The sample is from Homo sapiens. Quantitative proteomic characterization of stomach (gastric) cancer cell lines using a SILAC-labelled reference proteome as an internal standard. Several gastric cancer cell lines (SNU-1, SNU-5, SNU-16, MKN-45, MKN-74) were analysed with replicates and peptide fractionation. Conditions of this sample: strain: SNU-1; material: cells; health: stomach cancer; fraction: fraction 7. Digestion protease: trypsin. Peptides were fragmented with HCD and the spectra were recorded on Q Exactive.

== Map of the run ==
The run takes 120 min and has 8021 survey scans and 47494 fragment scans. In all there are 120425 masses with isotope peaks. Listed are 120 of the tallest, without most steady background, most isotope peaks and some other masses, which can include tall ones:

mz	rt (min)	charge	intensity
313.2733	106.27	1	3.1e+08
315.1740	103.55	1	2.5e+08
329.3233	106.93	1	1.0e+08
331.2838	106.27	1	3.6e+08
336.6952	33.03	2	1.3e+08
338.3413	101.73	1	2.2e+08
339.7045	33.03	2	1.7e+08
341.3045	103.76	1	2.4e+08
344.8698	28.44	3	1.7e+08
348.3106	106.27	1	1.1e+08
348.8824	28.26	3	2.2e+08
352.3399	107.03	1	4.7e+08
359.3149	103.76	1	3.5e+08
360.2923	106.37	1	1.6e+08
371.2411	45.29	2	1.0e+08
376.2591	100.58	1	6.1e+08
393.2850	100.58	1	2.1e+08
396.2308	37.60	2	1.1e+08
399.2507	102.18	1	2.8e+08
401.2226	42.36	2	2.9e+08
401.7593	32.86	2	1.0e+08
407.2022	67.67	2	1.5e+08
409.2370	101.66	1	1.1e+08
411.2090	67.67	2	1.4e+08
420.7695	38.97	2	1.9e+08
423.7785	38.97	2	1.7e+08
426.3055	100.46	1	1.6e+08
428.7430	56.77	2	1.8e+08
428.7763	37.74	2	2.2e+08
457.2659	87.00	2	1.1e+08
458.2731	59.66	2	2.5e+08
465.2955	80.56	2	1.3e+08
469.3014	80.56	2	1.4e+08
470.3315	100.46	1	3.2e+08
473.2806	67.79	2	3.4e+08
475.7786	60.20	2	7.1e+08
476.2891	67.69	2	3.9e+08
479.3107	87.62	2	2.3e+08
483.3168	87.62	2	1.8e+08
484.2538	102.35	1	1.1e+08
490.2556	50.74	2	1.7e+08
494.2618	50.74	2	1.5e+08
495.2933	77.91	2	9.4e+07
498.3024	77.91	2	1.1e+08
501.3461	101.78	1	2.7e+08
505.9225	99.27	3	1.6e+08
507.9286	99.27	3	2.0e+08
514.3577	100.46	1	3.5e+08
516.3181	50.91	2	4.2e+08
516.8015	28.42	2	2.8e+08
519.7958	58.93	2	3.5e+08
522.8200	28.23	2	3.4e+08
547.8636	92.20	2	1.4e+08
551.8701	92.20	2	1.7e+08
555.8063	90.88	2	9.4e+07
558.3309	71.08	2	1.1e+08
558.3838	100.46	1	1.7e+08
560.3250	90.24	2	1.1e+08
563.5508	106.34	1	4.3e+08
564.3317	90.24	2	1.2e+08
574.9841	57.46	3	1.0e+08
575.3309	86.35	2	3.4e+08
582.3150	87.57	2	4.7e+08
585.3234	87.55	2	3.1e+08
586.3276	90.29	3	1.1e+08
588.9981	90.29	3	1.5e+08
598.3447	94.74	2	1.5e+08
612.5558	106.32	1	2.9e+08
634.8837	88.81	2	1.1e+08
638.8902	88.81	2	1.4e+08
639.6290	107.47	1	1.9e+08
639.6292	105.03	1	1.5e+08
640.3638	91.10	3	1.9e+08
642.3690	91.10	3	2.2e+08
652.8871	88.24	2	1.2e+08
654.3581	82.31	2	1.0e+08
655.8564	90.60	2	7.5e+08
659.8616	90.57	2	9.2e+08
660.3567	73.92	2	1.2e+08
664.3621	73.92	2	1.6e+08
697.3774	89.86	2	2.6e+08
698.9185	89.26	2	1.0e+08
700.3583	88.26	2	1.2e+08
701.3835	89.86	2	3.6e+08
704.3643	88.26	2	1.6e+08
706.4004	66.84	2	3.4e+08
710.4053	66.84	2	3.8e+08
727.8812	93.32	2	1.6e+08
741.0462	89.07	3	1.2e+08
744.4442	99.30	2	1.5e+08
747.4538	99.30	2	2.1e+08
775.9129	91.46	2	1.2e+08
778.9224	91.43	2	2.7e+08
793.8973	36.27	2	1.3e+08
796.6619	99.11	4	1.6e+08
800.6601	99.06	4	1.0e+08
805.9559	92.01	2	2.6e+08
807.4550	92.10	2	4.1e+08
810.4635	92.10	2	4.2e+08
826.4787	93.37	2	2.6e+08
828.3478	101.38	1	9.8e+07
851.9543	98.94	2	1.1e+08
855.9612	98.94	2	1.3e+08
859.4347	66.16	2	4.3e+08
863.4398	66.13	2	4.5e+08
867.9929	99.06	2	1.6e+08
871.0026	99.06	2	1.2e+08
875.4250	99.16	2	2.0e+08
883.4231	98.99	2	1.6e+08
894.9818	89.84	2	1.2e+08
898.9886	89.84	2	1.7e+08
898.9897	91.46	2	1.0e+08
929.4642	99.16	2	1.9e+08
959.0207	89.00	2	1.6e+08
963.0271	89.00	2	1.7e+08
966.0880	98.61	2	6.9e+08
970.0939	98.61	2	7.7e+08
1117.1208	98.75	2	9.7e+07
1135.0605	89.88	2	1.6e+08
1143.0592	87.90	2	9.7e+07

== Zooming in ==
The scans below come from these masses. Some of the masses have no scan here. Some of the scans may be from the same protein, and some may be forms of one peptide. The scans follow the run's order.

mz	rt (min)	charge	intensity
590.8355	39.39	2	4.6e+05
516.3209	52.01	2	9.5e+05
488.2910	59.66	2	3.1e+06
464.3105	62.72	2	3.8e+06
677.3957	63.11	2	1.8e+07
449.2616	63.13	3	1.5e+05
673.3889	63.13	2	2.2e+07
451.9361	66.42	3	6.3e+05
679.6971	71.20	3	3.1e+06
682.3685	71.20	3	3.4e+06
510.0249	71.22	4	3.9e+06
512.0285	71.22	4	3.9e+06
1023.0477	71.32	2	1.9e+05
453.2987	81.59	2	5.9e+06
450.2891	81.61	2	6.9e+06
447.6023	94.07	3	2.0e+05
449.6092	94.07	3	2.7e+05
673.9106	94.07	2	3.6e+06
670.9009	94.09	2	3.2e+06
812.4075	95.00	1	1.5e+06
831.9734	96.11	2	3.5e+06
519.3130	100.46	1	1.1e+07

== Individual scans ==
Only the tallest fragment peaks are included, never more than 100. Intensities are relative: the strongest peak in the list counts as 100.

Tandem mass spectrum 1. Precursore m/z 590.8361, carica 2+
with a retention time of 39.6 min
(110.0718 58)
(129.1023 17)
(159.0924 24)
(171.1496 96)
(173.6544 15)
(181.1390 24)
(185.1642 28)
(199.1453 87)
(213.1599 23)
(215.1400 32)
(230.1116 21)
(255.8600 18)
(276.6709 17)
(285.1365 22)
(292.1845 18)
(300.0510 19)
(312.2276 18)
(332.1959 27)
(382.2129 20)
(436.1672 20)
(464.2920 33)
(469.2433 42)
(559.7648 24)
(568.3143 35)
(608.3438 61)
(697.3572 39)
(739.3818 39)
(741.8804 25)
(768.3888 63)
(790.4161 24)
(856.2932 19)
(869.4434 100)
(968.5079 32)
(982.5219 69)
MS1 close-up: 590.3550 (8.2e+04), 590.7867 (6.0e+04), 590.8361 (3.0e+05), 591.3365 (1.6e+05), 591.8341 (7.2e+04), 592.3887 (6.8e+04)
Fragment ions: 181.1390 y1 | 382.2129 y4 | 469.2433 y5 | 568.3143 y6 | 697.3572 y7 | 768.3888 y8 | 869.4434 y9 | 982.5219 y10 | 199.1453 b2 | 312.2276 b3 | 171.1496 a2 | 185.1642 int. VL-CO | 213.1599 int. VL | 215.1400 int. LT
Peptide candidates: {"VVLTAEVSGGSR(+6)": "almost certain"}

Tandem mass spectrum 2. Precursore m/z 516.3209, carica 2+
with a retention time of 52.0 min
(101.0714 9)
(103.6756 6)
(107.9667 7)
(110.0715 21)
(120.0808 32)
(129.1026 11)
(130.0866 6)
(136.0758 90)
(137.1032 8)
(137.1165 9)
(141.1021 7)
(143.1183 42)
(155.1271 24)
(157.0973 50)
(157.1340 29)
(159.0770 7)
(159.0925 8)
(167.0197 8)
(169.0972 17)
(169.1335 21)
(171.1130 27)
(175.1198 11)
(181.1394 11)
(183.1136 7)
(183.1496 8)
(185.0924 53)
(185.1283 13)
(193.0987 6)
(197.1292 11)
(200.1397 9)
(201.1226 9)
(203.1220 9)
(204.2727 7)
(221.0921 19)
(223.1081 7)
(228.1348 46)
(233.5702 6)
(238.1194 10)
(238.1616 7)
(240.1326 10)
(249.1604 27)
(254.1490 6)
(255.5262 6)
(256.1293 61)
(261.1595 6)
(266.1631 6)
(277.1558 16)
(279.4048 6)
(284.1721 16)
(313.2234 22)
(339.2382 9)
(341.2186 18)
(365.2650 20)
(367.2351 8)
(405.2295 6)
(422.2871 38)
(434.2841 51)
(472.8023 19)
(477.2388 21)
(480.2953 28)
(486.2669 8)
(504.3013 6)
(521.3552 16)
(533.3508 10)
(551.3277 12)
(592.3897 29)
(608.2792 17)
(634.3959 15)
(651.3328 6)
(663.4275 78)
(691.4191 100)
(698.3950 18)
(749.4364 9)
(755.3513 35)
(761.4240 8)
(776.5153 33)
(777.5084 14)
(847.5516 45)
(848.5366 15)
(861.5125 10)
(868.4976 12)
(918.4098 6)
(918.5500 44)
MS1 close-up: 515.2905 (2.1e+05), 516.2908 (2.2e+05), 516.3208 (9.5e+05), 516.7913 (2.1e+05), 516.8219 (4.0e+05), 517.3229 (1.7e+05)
Fragment ions: 155.1271 y1 | 365.2650 y3 | 422.2871 y4 | 521.3552 y5 | 592.3897 y6 | 663.4275 y7 | 776.5153 y8 | 847.5516 y9 | 472.8023 y10++ | 185.0924 b2 | 256.1293 b3 | 137.1165 y1-H2O | 238.1194 b3-H2O | 157.0973 a2 | 228.1348 a3 | 254.1490 int. VGP | 367.2351 int. VGPI
Peptide candidates: {"SPAIAAVGPIK(+8)": "almost certain"}

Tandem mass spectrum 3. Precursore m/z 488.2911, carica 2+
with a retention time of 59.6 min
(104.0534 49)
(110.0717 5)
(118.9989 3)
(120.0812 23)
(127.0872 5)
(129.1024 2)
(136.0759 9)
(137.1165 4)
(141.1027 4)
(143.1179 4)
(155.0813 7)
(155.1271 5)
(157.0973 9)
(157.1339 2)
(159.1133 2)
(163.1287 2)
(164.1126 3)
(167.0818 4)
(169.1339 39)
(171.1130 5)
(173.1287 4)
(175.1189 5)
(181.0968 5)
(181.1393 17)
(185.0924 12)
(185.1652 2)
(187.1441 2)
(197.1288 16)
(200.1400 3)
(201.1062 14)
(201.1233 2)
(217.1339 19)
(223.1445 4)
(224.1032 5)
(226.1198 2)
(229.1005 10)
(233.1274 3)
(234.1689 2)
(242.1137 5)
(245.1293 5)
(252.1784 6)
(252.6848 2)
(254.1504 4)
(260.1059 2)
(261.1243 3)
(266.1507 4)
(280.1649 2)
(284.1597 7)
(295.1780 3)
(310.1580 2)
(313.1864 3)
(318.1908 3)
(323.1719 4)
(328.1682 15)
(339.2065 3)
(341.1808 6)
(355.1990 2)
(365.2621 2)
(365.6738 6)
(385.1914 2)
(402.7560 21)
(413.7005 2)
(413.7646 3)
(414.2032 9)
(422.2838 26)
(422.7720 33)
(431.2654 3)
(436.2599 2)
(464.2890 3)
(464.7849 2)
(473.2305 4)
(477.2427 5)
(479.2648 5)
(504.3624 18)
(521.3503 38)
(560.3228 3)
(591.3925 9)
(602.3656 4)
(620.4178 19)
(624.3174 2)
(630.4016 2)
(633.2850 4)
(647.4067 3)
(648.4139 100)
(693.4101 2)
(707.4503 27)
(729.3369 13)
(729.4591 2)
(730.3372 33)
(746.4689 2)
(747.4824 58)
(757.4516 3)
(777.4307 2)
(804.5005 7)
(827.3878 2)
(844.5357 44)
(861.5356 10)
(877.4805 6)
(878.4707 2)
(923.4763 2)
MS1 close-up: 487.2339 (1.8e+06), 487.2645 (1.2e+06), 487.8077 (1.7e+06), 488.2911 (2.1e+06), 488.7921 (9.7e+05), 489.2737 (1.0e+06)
Fragment ions: 181.1393 y1 | 504.3624 y4 | 252.6848 y4++ | 591.3925 y5 | 648.4139 y6 | 747.4824 y7 | 844.5357 y8 | 422.7720 y8++ | 229.1005 b2 | 328.1682 b3 | 385.1914 b4 | 163.1287 y1-H2O | 164.1126 y1-NH3 | 630.4016 y6-H2O | 413.7646 y8-H2O++ | 310.1580 b3-H2O | 777.4307 b8-H2O | 201.1062 a2 | 129.1024 int. VG-CO | 157.0973 int. VG | 167.0818 int. SP-H2O | 169.1339 int. PV-CO | 185.0924 int. SP | 197.1288 int. PV | 224.1032 int. GSP-H2O | 242.1137 int. GSP | 254.1504 int. PVG | 341.1808 int. PVGS | 355.1990 int. GSPL | 104.0534 imm M
Peptide candidates: {"MPVGSPLLR(+6)": "almost certain"}

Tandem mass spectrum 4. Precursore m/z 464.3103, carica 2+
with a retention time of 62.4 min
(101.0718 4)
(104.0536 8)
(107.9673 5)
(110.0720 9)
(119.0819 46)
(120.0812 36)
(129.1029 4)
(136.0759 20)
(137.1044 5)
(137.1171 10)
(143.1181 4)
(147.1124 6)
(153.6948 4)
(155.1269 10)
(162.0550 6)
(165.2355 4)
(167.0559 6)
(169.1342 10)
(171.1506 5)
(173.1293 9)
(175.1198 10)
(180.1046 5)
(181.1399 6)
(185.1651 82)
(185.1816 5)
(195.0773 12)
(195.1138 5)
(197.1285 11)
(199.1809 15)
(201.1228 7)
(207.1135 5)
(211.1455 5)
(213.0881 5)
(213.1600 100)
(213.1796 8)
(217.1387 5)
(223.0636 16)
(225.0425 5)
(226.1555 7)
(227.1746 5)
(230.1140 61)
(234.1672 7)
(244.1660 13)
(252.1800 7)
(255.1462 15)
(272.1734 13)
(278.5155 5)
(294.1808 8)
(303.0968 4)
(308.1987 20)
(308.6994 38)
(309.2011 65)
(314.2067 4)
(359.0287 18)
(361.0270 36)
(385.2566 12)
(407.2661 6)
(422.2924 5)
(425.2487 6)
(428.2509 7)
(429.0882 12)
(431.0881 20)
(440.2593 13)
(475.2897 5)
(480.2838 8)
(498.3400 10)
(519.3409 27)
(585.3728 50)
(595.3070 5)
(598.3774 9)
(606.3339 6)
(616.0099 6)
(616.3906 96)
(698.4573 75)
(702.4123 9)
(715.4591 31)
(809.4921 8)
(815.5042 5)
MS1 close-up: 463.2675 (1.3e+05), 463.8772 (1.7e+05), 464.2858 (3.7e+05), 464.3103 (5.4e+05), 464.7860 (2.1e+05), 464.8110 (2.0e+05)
Fragment ions: 155.1269 y1 | 309.2011 y3 | 519.3409 y5 | 616.3906 y6 | 308.6994 y6++ | 715.4591 y7 | 213.1600 b2 | 137.1171 y1-H2O | 698.4573 b7-H2O | 185.1651 a2 | 169.1342 int. VP-CO | 195.1138 int. PP | 197.1285 int. VP | 211.1455 int. PL | 294.1808 int. VPP | 308.1987 int. PPL | 407.2661 int. VPPL
Peptide candidates: {"IVVPPLPGK(+8)": "almost certain"}

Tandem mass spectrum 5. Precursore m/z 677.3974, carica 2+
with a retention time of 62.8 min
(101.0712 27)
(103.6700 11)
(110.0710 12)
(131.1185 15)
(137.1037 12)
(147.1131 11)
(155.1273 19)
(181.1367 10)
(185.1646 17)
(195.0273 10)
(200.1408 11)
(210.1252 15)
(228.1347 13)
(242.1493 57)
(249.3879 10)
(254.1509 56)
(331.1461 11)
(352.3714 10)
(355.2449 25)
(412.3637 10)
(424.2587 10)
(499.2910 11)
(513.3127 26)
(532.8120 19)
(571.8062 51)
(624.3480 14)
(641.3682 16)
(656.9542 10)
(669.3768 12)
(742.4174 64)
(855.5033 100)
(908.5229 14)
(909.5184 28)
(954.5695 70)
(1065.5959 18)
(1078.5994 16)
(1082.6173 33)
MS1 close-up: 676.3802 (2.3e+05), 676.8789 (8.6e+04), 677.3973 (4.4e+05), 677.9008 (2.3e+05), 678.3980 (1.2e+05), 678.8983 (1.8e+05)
Fragment ions: 155.1273 y1 | 355.2449 y3 | 513.3127 y5 | 641.3682 y6 | 742.4174 y7 | 855.5033 y8 | 954.5695 y9 | 1082.6173 y10 | 499.2910 b5 | 624.3480 y6-NH3 | 1065.5959 y10-NH3 | 532.8120 y10-H2O++ | 254.1509 b3-H2O | 200.1408 int. QV-CO | 228.1347 int. QV | 242.1493 int. IQ | 101.0712 imm Q
Peptide candidates: {"GTIQVITQGTSLK(+8)": "almost certain"}

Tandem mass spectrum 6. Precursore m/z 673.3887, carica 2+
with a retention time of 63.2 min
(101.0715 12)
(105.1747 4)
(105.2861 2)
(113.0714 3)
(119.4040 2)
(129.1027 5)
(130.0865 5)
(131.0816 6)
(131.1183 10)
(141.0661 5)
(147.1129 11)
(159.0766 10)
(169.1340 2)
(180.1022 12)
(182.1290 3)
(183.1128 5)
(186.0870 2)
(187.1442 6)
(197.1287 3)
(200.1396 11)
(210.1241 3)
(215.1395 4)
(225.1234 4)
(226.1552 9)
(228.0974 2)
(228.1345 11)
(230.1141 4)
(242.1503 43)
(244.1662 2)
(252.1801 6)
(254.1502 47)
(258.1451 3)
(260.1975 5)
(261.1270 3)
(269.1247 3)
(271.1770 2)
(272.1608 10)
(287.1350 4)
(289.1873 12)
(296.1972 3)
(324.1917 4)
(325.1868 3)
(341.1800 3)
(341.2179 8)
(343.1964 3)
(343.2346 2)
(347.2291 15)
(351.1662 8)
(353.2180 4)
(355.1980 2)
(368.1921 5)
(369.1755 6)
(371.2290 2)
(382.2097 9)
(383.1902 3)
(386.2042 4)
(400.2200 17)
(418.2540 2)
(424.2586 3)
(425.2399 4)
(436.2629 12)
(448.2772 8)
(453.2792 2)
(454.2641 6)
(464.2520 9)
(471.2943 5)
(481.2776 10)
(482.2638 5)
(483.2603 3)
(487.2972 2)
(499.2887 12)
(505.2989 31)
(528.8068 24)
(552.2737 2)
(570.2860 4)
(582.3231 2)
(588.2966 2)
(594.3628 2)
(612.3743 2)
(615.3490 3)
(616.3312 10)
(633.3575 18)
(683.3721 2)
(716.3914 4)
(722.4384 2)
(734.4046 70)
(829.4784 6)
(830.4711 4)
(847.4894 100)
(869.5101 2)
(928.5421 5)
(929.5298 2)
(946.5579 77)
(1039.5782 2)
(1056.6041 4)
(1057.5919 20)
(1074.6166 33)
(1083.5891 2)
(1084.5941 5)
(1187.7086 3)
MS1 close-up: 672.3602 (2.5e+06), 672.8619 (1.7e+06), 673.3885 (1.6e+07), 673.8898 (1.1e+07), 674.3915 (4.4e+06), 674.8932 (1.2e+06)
Compared with scan 5, the neutral mass is about 8.02 Da lighter. Recurring here: that scan's b5. Moved by the same mass: scan 5's y1 to 147.1129, y3 to 347.2291, y5 to 505.2989, y6 to 633.3575, y7 to 734.4046.
Fragment ions: 147.1129 y1 | 260.1975 y2 | 347.2291 y3 | 448.2772 y4 | 505.2989 y5 | 633.3575 y6 | 734.4046 y7 | 847.4894 y8 | 946.5579 y9 | 1074.6166 y10 | 1187.7086 y11 | 159.0766 b2 | 272.1608 b3 | 400.2200 b4 | 499.2887 b5 | 612.3743 b6 | 129.1027 y1-H2O | 130.0865 y1-NH3 | 615.3490 y6-H2O | 616.3312 y6-NH3 | 716.3914 y7-H2O | 829.4784 y8-H2O | 830.4711 y8-NH3 | 928.5421 y9-H2O | 929.5298 y9-NH3 | 1056.6041 y10-H2O | 1057.5919 y10-NH3 | 528.8068 y10-H2O++ | 141.0661 b2-H2O | 254.1502 b3-H2O | 382.2097 b4-H2O | 383.1902 b4-NH3 | 481.2776 b5-H2O | 482.2638 b5-NH3 | 131.0816 a2 | 244.1662 a3 | 471.2943 a5 | 186.0870 int. QG | 187.1442 int. TI-CO | 197.1287 int. TI-H2O | 200.1396 int. QV-CO | 215.1395 int. TI | 228.1345 int. QV | 230.1141 int. TQ | 242.1503 int. IQ | 269.1247 int. TQG-H2O | 287.1350 int. TQG | 325.1868 int. TIQ-H2O | 341.2179 int. IQV | 343.1964 int. TIQ | 101.0715 imm Q
Peptide candidates: {"GTIQVITQGTSLK": "almost certain"}

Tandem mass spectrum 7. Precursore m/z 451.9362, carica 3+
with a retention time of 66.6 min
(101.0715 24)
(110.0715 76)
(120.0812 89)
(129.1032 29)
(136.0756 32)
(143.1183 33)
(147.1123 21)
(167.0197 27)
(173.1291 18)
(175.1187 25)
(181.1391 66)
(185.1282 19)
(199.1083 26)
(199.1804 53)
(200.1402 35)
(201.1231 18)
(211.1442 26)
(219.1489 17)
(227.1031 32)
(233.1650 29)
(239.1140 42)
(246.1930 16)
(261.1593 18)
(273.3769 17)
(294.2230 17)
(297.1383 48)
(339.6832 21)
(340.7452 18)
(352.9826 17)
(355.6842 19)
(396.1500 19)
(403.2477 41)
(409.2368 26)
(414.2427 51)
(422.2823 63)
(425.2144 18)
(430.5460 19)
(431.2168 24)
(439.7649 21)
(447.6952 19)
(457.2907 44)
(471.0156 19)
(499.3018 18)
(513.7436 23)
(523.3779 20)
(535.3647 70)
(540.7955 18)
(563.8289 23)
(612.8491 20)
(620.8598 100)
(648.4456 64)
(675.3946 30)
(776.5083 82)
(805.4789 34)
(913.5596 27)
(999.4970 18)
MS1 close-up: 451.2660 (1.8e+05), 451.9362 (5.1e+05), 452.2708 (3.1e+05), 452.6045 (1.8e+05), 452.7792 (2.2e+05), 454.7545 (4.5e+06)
Fragment ions: 181.1391 y1 | 294.2230 y2 | 422.2823 y3 | 535.3647 y4 | 648.4456 y5 | 776.5083 y6 | 913.5596 y7 | 457.2907 y7++ | 620.8598 y10++ | 414.2427 y10+++ | 211.1442 b2 | 499.3018 y8-NH3++ | 101.0715 imm Q | 110.0715 imm H
Peptide candidates: {"LPETHQLLQLR(+6)": "almost certain"}

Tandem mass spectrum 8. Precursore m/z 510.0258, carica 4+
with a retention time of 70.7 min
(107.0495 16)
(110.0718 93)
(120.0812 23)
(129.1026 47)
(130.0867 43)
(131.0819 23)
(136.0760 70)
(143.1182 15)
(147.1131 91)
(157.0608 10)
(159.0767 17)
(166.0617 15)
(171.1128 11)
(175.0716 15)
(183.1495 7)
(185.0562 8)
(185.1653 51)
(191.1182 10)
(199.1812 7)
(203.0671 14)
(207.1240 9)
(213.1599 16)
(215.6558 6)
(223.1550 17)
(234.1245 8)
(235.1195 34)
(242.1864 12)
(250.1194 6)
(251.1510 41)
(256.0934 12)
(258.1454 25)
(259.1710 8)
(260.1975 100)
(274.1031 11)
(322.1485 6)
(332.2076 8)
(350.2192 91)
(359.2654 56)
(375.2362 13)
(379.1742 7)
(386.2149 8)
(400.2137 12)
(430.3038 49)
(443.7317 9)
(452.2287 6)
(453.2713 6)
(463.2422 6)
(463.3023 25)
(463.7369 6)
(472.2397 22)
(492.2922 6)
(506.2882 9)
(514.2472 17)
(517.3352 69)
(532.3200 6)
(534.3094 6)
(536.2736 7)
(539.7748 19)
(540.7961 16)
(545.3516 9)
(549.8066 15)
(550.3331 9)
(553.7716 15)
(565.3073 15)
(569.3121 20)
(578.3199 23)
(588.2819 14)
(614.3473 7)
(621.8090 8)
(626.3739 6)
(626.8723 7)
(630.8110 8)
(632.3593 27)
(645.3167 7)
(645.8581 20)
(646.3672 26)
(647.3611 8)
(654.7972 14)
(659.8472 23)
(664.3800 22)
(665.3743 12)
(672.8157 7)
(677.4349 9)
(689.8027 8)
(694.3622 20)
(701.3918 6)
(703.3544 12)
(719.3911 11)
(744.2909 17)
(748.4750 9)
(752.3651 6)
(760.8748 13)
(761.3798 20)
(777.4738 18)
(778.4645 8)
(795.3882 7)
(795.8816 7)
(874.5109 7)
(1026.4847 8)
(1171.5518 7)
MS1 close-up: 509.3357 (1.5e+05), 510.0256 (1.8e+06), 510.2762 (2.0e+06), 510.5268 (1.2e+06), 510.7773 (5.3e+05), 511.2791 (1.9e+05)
Fragment ions: 147.1131 y1 | 260.1975 y2 | 359.2654 y3 | 430.3038 y4 | 215.6558 y4++ | 517.3352 y5 | 259.1710 y5++ | 632.3593 y6 | 719.3911 y7 | 630.8110 y12++ | 213.1599 b2 | 350.2192 b3 | 463.3023 b4 | 550.3331 b5 | 664.3800 b6 | 777.4738 b7 | 874.5109 b8 | 506.2882 b9++ | 549.8066 b10++ | 578.3199 b11++ | 659.8472 b12++ | 703.3544 b13++ | 760.8748 b14++ | 129.1026 y1-H2O | 130.0867 y1-NH3 | 242.1864 y2-H2O | 614.3473 y6-H2O | 701.3918 y7-H2O | 621.8090 y12-H2O++ | 332.2076 b3-H2O | 532.3200 b5-H2O | 646.3672 b6-H2O | 647.3611 b6-NH3 | 540.7961 b10-H2O++ | 569.3121 b11-H2O++ | 694.3622 b13-H2O++ | 752.3651 b14-NH3++ | 795.3882 b15-H2O++ | 795.8816 b15-NH3++ | 185.1653 a2 | 131.0819 int. SA-CO | 143.1182 int. AV-CO | 159.0767 int. SA | 171.1128 int. AV | 175.0716 int. SD-CO | 185.0562 int. SD-H2O | 203.0671 int. SD | 207.1240 int. PH-CO | 223.1550 int. IH-CO | 235.1195 int. PH | 251.1510 int. IH | 256.0934 int. DSA-H2O | 258.1454 int. SAV | 274.1031 int. DSA | 322.1485 int. PHS | 379.1742 int. PHSG | 452.2287 int. HLSN | 110.0718 imm H | 136.0760 imm Y | 761.3798 b14++ isotope
Peptide candidates: {"VIHLSNLPHSGYSDSAVLK": "almost certain"}

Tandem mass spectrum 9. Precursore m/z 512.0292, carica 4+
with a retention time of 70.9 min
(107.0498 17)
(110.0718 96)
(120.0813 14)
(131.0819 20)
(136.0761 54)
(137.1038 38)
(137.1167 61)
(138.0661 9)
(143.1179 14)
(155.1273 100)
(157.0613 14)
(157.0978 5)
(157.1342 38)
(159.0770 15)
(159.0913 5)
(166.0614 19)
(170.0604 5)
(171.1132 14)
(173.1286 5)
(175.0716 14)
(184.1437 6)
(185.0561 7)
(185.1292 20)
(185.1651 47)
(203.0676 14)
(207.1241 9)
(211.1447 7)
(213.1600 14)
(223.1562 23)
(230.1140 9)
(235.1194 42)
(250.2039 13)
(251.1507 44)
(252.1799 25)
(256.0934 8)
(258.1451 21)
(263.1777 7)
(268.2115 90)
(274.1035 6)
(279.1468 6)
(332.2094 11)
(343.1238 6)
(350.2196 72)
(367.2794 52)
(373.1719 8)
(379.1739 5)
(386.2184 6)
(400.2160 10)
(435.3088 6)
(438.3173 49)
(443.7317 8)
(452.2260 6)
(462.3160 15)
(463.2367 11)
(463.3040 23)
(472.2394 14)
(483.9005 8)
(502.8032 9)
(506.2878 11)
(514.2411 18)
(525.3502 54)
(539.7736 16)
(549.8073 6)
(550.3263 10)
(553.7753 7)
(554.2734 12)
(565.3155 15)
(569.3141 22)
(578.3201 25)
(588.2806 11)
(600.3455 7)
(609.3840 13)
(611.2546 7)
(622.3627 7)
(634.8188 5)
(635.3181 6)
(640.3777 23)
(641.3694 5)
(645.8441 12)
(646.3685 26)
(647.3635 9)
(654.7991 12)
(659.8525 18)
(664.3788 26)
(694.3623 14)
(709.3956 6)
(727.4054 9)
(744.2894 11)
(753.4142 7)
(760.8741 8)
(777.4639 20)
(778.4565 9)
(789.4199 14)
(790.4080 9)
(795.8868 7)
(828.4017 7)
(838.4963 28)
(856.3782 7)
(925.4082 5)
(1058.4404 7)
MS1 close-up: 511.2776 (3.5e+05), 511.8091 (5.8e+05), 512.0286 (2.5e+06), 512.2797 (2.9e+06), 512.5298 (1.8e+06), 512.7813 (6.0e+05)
Relative to scan 8, this peptide measures about 8.01 Da heavier. The peaks in common include scan 8's b4, b6, b7, b9++, b10++, b11++, b12++ and b14++. Moved by the same mass: scan 8's y1 to 155.1273, y2 to 268.2115, y3 to 367.2794, y4 to 438.3173, y5 to 525.3502.
Fragment ions: 155.1273 y1 | 268.2115 y2 | 367.2794 y3 | 184.1437 y3++ | 438.3173 y4 | 525.3502 y5 | 263.1777 y5++ | 640.3777 y6 | 727.4054 y7 | 634.8188 y12++ | 213.1600 b2 | 350.2196 b3 | 463.3040 b4 | 664.3788 b6 | 777.4639 b7 | 506.2878 b9++ | 549.8073 b10++ | 578.3201 b11++ | 659.8525 b12++ | 760.8741 b14++ | 137.1167 y1-H2O | 622.3627 y6-H2O | 709.3956 y7-H2O | 332.2094 b3-H2O | 646.3685 b6-H2O | 569.3141 b11-H2O++ | 694.3623 b13-H2O++ | 795.8868 b15-NH3++ | 185.1651 a2 | 435.3088 a4 | 131.0819 int. SA-CO | 143.1179 int. AV-CO | 159.0770 int. SA | 171.1132 int. AV | 175.0716 int. SD-CO | 185.0561 int. SD-H2O | 203.0676 int. SD | 207.1241 int. PH-CO | 211.1447 int. LP | 223.1562 int. IH-CO | 235.1194 int. PH | 251.1507 int. IH | 256.0934 int. DSA-H2O | 258.1451 int. SAV | 274.1035 int. DSA | 373.1719 int. DSAV | 379.1739 int. PHSG | 452.2260 int. HLSN | 110.0718 imm H | 136.0761 imm Y | 635.3181 y12++ isotope
Peptide candidates: {"VIHLSNLPHSGYSDSAVLK(+8)": "almost certain"}

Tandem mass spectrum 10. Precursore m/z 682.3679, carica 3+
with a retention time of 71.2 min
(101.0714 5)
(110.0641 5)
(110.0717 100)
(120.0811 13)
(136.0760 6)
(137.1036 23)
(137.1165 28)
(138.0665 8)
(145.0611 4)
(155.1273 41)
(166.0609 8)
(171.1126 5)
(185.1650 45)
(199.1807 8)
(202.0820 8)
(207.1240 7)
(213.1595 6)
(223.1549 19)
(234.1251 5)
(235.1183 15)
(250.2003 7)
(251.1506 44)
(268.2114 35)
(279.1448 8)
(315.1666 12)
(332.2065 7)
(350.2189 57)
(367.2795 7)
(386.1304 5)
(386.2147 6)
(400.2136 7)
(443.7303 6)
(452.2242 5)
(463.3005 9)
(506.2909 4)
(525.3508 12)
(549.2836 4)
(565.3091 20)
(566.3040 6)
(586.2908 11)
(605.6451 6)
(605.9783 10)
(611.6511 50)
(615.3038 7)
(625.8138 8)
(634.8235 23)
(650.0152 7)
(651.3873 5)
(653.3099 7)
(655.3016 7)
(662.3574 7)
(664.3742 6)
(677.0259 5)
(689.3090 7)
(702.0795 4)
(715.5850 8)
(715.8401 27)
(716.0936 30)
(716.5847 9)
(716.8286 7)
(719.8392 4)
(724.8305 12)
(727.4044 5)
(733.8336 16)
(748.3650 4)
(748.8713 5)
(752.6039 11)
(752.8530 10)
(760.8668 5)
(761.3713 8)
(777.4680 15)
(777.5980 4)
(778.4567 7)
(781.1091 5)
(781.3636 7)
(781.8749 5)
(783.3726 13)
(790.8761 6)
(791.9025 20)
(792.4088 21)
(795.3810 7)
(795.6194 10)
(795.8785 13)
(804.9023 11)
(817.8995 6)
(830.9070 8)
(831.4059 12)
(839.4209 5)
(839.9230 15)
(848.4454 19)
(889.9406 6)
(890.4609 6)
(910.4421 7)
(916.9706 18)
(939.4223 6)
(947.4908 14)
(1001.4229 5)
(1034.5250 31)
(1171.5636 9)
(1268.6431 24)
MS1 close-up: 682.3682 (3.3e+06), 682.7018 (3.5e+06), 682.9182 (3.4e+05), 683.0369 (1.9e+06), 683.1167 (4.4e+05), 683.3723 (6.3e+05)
Same neutral mass as scan 9, in a different charge state and at about the same time. The peaks in common include that scan's b9++, b14++, y1, y2, y3, y5, y7 and y12++.
Fragment ions: 155.1273 y1 | 268.2114 y2 | 367.2795 y3 | 525.3508 y5 | 727.4044 y7 | 890.4609 y8 | 947.4908 y9 | 1034.5250 y10 | 1171.5636 y11 | 586.2908 y11++ | 1268.6431 y12 | 634.8235 y12++ | 791.9025 y15++ | 848.4454 y16++ | 916.9706 y17++ | 611.6511 y17+++ | 213.1595 b2 | 350.2189 b3 | 463.3005 b4 | 664.3742 b6 | 777.4680 b7 | 506.2909 b9++ | 760.8668 b14++ | 839.9230 b16++ | 137.1165 y1-H2O | 250.2003 y2-H2O | 625.8138 y12-H2O++ | 332.2065 b3-H2O | 795.3810 b15-H2O++ | 795.8785 b15-NH3++ | 830.9070 b16-H2O++ | 831.4059 b16-NH3++ | 185.1650 a2 | 145.0611 int. SG | 171.1126 int. AV | 202.0820 int. SN | 207.1240 int. PH-CO | 223.1549 int. IH-CO | 235.1183 int. PH | 251.1506 int. IH | 315.1666 int. LSN | 452.2242 int. HLSN | 110.0717 imm H | 136.0760 imm Y | 792.4088 y15++ isotope
Peptide candidates: {"VIHLSNLPHSGYSDSAVLK(+8)": "almost certain"}

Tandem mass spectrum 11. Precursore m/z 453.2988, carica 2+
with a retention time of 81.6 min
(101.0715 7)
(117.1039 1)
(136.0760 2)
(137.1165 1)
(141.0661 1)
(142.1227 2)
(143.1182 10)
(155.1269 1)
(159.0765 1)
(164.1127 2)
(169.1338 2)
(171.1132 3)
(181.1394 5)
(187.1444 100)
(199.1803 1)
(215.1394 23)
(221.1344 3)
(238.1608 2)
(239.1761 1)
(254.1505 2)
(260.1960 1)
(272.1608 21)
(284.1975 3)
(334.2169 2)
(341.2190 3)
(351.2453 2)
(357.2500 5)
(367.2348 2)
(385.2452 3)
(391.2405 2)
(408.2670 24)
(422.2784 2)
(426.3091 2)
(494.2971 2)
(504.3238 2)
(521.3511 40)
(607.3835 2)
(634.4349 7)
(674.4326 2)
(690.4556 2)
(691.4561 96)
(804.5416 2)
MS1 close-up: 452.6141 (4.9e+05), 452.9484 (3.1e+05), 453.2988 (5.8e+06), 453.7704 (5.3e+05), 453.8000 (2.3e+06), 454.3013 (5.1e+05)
Fragment ions: 181.1394 y1 | 238.1608 y2 | 351.2453 y3 | 408.2670 y4 | 521.3511 y5 | 634.4349 y6 | 691.4561 y7 | 804.5416 y8 | 215.1394 b2 | 272.1608 b3 | 385.2452 b4 | 164.1127 y1-NH3 | 221.1344 y2-NH3 | 334.2169 y3-NH3 | 391.2405 y4-NH3 | 504.3238 y5-NH3 | 674.4326 y7-NH3 | 254.1505 b3-H2O | 367.2348 b4-H2O | 187.1444 a2 | 357.2500 a4 | 143.1182 int. LG-CO | 171.1132 int. LG | 284.1975 int. LGI | 341.2190 int. GILG
Peptide candidates: {"TLGILGLGR(+6)": "about even", "TLGIIGLGR(+6)": "less likely"}
These differ only by I and L, which have the same mass.

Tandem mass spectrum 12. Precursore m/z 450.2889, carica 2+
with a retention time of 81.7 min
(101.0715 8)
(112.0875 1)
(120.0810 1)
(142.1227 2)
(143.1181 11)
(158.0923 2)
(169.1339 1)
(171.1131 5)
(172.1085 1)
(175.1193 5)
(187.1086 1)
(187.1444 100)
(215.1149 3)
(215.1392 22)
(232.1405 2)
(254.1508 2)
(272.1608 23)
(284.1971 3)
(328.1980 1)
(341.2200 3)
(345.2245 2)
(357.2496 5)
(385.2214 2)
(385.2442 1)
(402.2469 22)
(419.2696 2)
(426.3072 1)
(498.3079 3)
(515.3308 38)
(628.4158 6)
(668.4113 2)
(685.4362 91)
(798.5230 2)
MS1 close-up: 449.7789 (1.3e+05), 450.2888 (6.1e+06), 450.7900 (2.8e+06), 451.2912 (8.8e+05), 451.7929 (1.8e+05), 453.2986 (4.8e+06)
Fragment ions: 175.1193 y1 | 232.1405 y2 | 345.2245 y3 | 402.2469 y4 | 515.3308 y5 | 628.4158 y6 | 685.4362 y7 | 798.5230 y8 | 215.1392 b2 | 272.1608 b3 | 385.2442 b4 | 158.0923 y1-NH3 | 215.1149 y2-NH3 | 328.1980 y3-NH3 | 385.2214 y4-NH3 | 498.3079 y5-NH3 | 668.4113 y7-NH3 | 254.1508 b3-H2O | 187.1444 a2 | 357.2496 a4 | 143.1181 int. LG-CO | 171.1131 int. LG | 284.1971 int. LGI | 341.2200 int. GILG | 112.0875 imm R-NH3
Peptide candidates: {"TLGILGLGR": "more likely than not", "TLGIIGLGR": "less likely"}
These differ only by I and L, which have the same mass.

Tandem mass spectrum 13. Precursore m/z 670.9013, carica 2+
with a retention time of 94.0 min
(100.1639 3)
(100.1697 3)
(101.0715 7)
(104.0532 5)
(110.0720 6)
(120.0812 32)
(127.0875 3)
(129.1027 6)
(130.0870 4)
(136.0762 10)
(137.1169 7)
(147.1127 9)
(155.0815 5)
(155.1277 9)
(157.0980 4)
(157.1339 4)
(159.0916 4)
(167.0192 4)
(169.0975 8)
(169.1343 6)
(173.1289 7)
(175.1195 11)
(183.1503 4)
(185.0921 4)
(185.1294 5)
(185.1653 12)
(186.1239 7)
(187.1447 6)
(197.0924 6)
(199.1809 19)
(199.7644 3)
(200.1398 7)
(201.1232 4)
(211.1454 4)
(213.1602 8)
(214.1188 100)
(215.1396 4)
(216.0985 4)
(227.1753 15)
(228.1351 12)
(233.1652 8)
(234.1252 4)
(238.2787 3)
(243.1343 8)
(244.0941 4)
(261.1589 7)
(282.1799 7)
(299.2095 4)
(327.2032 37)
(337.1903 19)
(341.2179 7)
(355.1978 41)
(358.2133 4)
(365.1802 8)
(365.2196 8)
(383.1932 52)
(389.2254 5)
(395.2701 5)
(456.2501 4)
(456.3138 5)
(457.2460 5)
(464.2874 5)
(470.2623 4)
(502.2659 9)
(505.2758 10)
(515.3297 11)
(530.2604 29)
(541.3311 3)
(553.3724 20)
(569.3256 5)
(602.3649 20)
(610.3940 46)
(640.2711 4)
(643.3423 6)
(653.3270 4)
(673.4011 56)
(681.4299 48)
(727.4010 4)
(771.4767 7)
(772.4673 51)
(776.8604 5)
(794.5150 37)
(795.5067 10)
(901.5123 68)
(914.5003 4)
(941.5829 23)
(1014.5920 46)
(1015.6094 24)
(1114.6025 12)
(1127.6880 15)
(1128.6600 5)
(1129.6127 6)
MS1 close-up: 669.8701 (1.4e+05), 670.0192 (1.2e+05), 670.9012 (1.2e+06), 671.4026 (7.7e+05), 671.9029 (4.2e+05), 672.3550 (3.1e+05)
Fragment ions: 175.1195 y1 | 515.3297 y5 | 602.3649 y6 | 673.4011 y7 | 772.4673 y8 | 901.5123 y9 | 1014.5920 y10 | 1127.6880 y11 | 214.1188 b2 | 327.2032 b3 | 569.3256 b5 | 197.0924 b2-NH3 | 186.1239 a2 | 299.2095 a3 | 216.0985 int. ASG | 228.1351 int. GAV | 341.2179 int. NIL | 470.2623 int. NILE
Peptide candidates: {"VNILEVASGAVLR": "almost certain"}

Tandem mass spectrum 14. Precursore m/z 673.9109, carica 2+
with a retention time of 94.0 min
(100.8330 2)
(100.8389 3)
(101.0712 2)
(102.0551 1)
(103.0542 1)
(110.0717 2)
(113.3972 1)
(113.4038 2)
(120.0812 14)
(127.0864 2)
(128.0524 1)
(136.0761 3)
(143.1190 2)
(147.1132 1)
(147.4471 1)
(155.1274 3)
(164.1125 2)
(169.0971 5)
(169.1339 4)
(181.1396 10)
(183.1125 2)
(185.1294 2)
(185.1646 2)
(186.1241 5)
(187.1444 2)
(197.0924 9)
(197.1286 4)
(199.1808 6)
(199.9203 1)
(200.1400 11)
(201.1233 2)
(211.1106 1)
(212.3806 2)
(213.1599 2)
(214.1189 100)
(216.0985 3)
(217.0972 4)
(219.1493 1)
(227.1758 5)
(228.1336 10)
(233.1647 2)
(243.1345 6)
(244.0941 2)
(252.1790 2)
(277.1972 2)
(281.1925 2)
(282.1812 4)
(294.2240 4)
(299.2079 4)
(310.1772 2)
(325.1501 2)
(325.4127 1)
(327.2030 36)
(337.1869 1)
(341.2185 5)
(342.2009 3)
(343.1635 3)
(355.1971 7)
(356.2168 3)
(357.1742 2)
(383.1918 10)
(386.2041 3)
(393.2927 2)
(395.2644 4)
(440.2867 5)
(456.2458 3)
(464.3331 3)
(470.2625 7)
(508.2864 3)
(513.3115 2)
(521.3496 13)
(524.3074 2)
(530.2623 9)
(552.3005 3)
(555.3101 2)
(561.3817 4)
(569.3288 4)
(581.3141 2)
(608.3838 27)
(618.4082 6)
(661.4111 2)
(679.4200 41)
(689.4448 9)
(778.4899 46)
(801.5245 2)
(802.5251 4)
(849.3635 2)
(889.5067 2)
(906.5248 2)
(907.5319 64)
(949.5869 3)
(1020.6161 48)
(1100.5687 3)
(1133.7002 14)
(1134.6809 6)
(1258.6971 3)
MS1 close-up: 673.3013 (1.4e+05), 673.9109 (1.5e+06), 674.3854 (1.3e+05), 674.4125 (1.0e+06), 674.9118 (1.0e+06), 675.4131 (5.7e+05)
Against scan 13, this peptide measures about 6.02 Da heavier. Shared peaks include that scan's b2, b3 and b5. Moved by the same mass: that scan's y1 to 181.1396, y5 to 521.3496, y6 to 608.3838, y7 to 679.4200, y8 to 778.4899.
Fragment ions: 181.1396 y1 | 294.2240 y2 | 393.2927 y3 | 464.3331 y4 | 521.3496 y5 | 608.3838 y6 | 679.4200 y7 | 778.4899 y8 | 907.5319 y9 | 1020.6161 y10 | 1133.7002 y11 | 214.1189 b2 | 327.2030 b3 | 440.2867 b4 | 569.3288 b5 | 164.1125 y1-NH3 | 277.1972 y2-NH3 | 661.4111 y7-H2O | 197.0924 b2-NH3 | 310.1772 b3-NH3 | 552.3005 b5-NH3 | 186.1241 a2 | 299.2079 a3 | 185.1646 int. VL-CO | 199.1808 int. IL-CO | 200.1400 int. NI-CO | 213.1599 int. VL | 216.0985 int. ASG | 227.1758 int. IL | 228.1336 int. NI | 243.1345 int. LE | 341.2185 int. NIL | 342.2009 int. LEV | 356.2168 int. ILE | 470.2625 int. NILE | 102.0551 imm E
Peptide candidates: {"VNILEVASGAVLR(+6)": "almost certain"}

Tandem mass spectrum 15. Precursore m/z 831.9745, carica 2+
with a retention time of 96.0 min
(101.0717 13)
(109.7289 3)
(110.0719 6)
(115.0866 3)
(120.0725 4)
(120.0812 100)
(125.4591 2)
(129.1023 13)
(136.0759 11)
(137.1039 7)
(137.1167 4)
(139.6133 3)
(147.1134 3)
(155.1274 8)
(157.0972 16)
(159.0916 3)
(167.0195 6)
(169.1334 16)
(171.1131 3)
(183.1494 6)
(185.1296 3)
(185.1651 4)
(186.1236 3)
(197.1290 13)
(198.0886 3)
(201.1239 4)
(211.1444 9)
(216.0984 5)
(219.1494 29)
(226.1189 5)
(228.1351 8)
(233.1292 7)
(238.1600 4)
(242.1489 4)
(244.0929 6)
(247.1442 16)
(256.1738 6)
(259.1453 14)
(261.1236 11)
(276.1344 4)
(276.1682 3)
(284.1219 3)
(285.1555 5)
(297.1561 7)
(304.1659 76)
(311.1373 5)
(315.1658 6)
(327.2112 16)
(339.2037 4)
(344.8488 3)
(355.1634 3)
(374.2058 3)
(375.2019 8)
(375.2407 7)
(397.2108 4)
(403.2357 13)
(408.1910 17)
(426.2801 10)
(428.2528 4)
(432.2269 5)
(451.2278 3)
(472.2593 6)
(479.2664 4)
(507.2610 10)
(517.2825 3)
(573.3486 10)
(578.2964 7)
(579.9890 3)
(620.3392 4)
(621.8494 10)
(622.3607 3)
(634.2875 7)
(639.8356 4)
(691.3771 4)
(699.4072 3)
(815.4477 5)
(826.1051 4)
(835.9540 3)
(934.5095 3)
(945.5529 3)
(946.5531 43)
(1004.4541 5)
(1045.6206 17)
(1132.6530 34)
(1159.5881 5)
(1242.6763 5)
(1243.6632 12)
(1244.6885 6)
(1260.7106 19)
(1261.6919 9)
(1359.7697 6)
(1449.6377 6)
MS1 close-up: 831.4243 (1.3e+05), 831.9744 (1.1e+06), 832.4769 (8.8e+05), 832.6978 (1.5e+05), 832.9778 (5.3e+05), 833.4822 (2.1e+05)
Fragment ions: 155.1274 y1 | 256.1738 y2 | 327.2112 y3 | 426.2801 y4 | 573.3486 y5 | 946.5531 y8 | 1045.6206 y9 | 1132.6530 y10 | 1260.7106 y11 | 1359.7697 y12 | 157.0972 b2 | 304.1659 b3 | 403.2357 b4 | 137.1167 y1-H2O | 238.1600 y2-H2O | 815.4477 y7-H2O | 621.8494 y11-H2O++ | 129.1023 a2 | 276.1682 a3 | 375.2407 a4 | 171.1131 int. VA | 183.1494 int. LP-CO | 198.0886 int. QS-H2O | 211.1444 int. LP | 216.0984 int. QS | 219.1494 int. VF-CO | 228.1351 int. VQ | 233.1292 int. PY-CO | 247.1442 int. VF | 261.1236 int. PY | 297.1561 int. VQS-H2O | 311.1373 int. YF | 315.1658 int. VQS | 374.2058 int. LPY | 375.2019 int. FVQ | 408.1910 int. PYF | 428.2528 int. QSVL | 507.2610 int. PYFV | 578.2964 int. PYFVA | 101.0717 imm Q | 120.0812 imm F | 136.0759 imm Y
Peptide candidates: {"GVFVQSVLPYFVATK(+8)": "almost certain"}

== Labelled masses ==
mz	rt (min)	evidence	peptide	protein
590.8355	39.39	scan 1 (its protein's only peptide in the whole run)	VVLTAEVSGGSR(+6)	SORT1 (rests on one peptide)
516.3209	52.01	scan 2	SPAIAAVGPIK(+8)	PMPCB
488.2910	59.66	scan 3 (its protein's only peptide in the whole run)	MPVGSPLLR(+6)	MRPS18A (rests on one peptide)
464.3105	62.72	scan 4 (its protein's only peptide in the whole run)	IVVPPLPGK(+8)	SNX12 (rests on one peptide)
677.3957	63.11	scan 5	GTIQVITQGTSLK(+8)	PHGDH
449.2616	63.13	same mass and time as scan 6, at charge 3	GTIQVITQGTSLK	PHGDH
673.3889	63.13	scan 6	GTIQVITQGTSLK	PHGDH
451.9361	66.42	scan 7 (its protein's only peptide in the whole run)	LPETHQLLQLR(+6)	COX15 (rests on one peptide)
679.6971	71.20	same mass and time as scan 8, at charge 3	VIHLSNLPHSGYSDSAVLK	MATR3
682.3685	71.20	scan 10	VIHLSNLPHSGYSDSAVLK(+8)	MATR3
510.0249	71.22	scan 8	VIHLSNLPHSGYSDSAVLK	MATR3
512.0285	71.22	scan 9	VIHLSNLPHSGYSDSAVLK(+8)	MATR3
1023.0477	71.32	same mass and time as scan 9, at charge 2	VIHLSNLPHSGYSDSAVLK(+8)	MATR3
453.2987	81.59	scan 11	TLGILGLGR(+6) (I or L uncertain)	PHGDH (or a close relative)
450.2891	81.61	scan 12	TLGILGLGR (I or L uncertain)	PHGDH (or a close relative)
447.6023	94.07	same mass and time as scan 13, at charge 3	VNILEVASGAVLR	TBL3
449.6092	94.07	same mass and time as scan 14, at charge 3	VNILEVASGAVLR(+6)	TBL3
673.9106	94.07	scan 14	VNILEVASGAVLR(+6)	TBL3
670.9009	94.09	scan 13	VNILEVASGAVLR	TBL3
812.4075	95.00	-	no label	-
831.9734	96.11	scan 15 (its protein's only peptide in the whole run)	GVFVQSVLPYFVATK(+8)	HSD17B12 (rests on one peptide)
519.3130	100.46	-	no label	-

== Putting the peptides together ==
- Scans 5, 6, 11 and 12: 2 peptides of D-3-phosphoglycerate dehydrogenase (PHGDH, O43175). These scans cover residues 147-155 and 352-364 of its 533 residues. 1 of the peptides could also come from a close relative.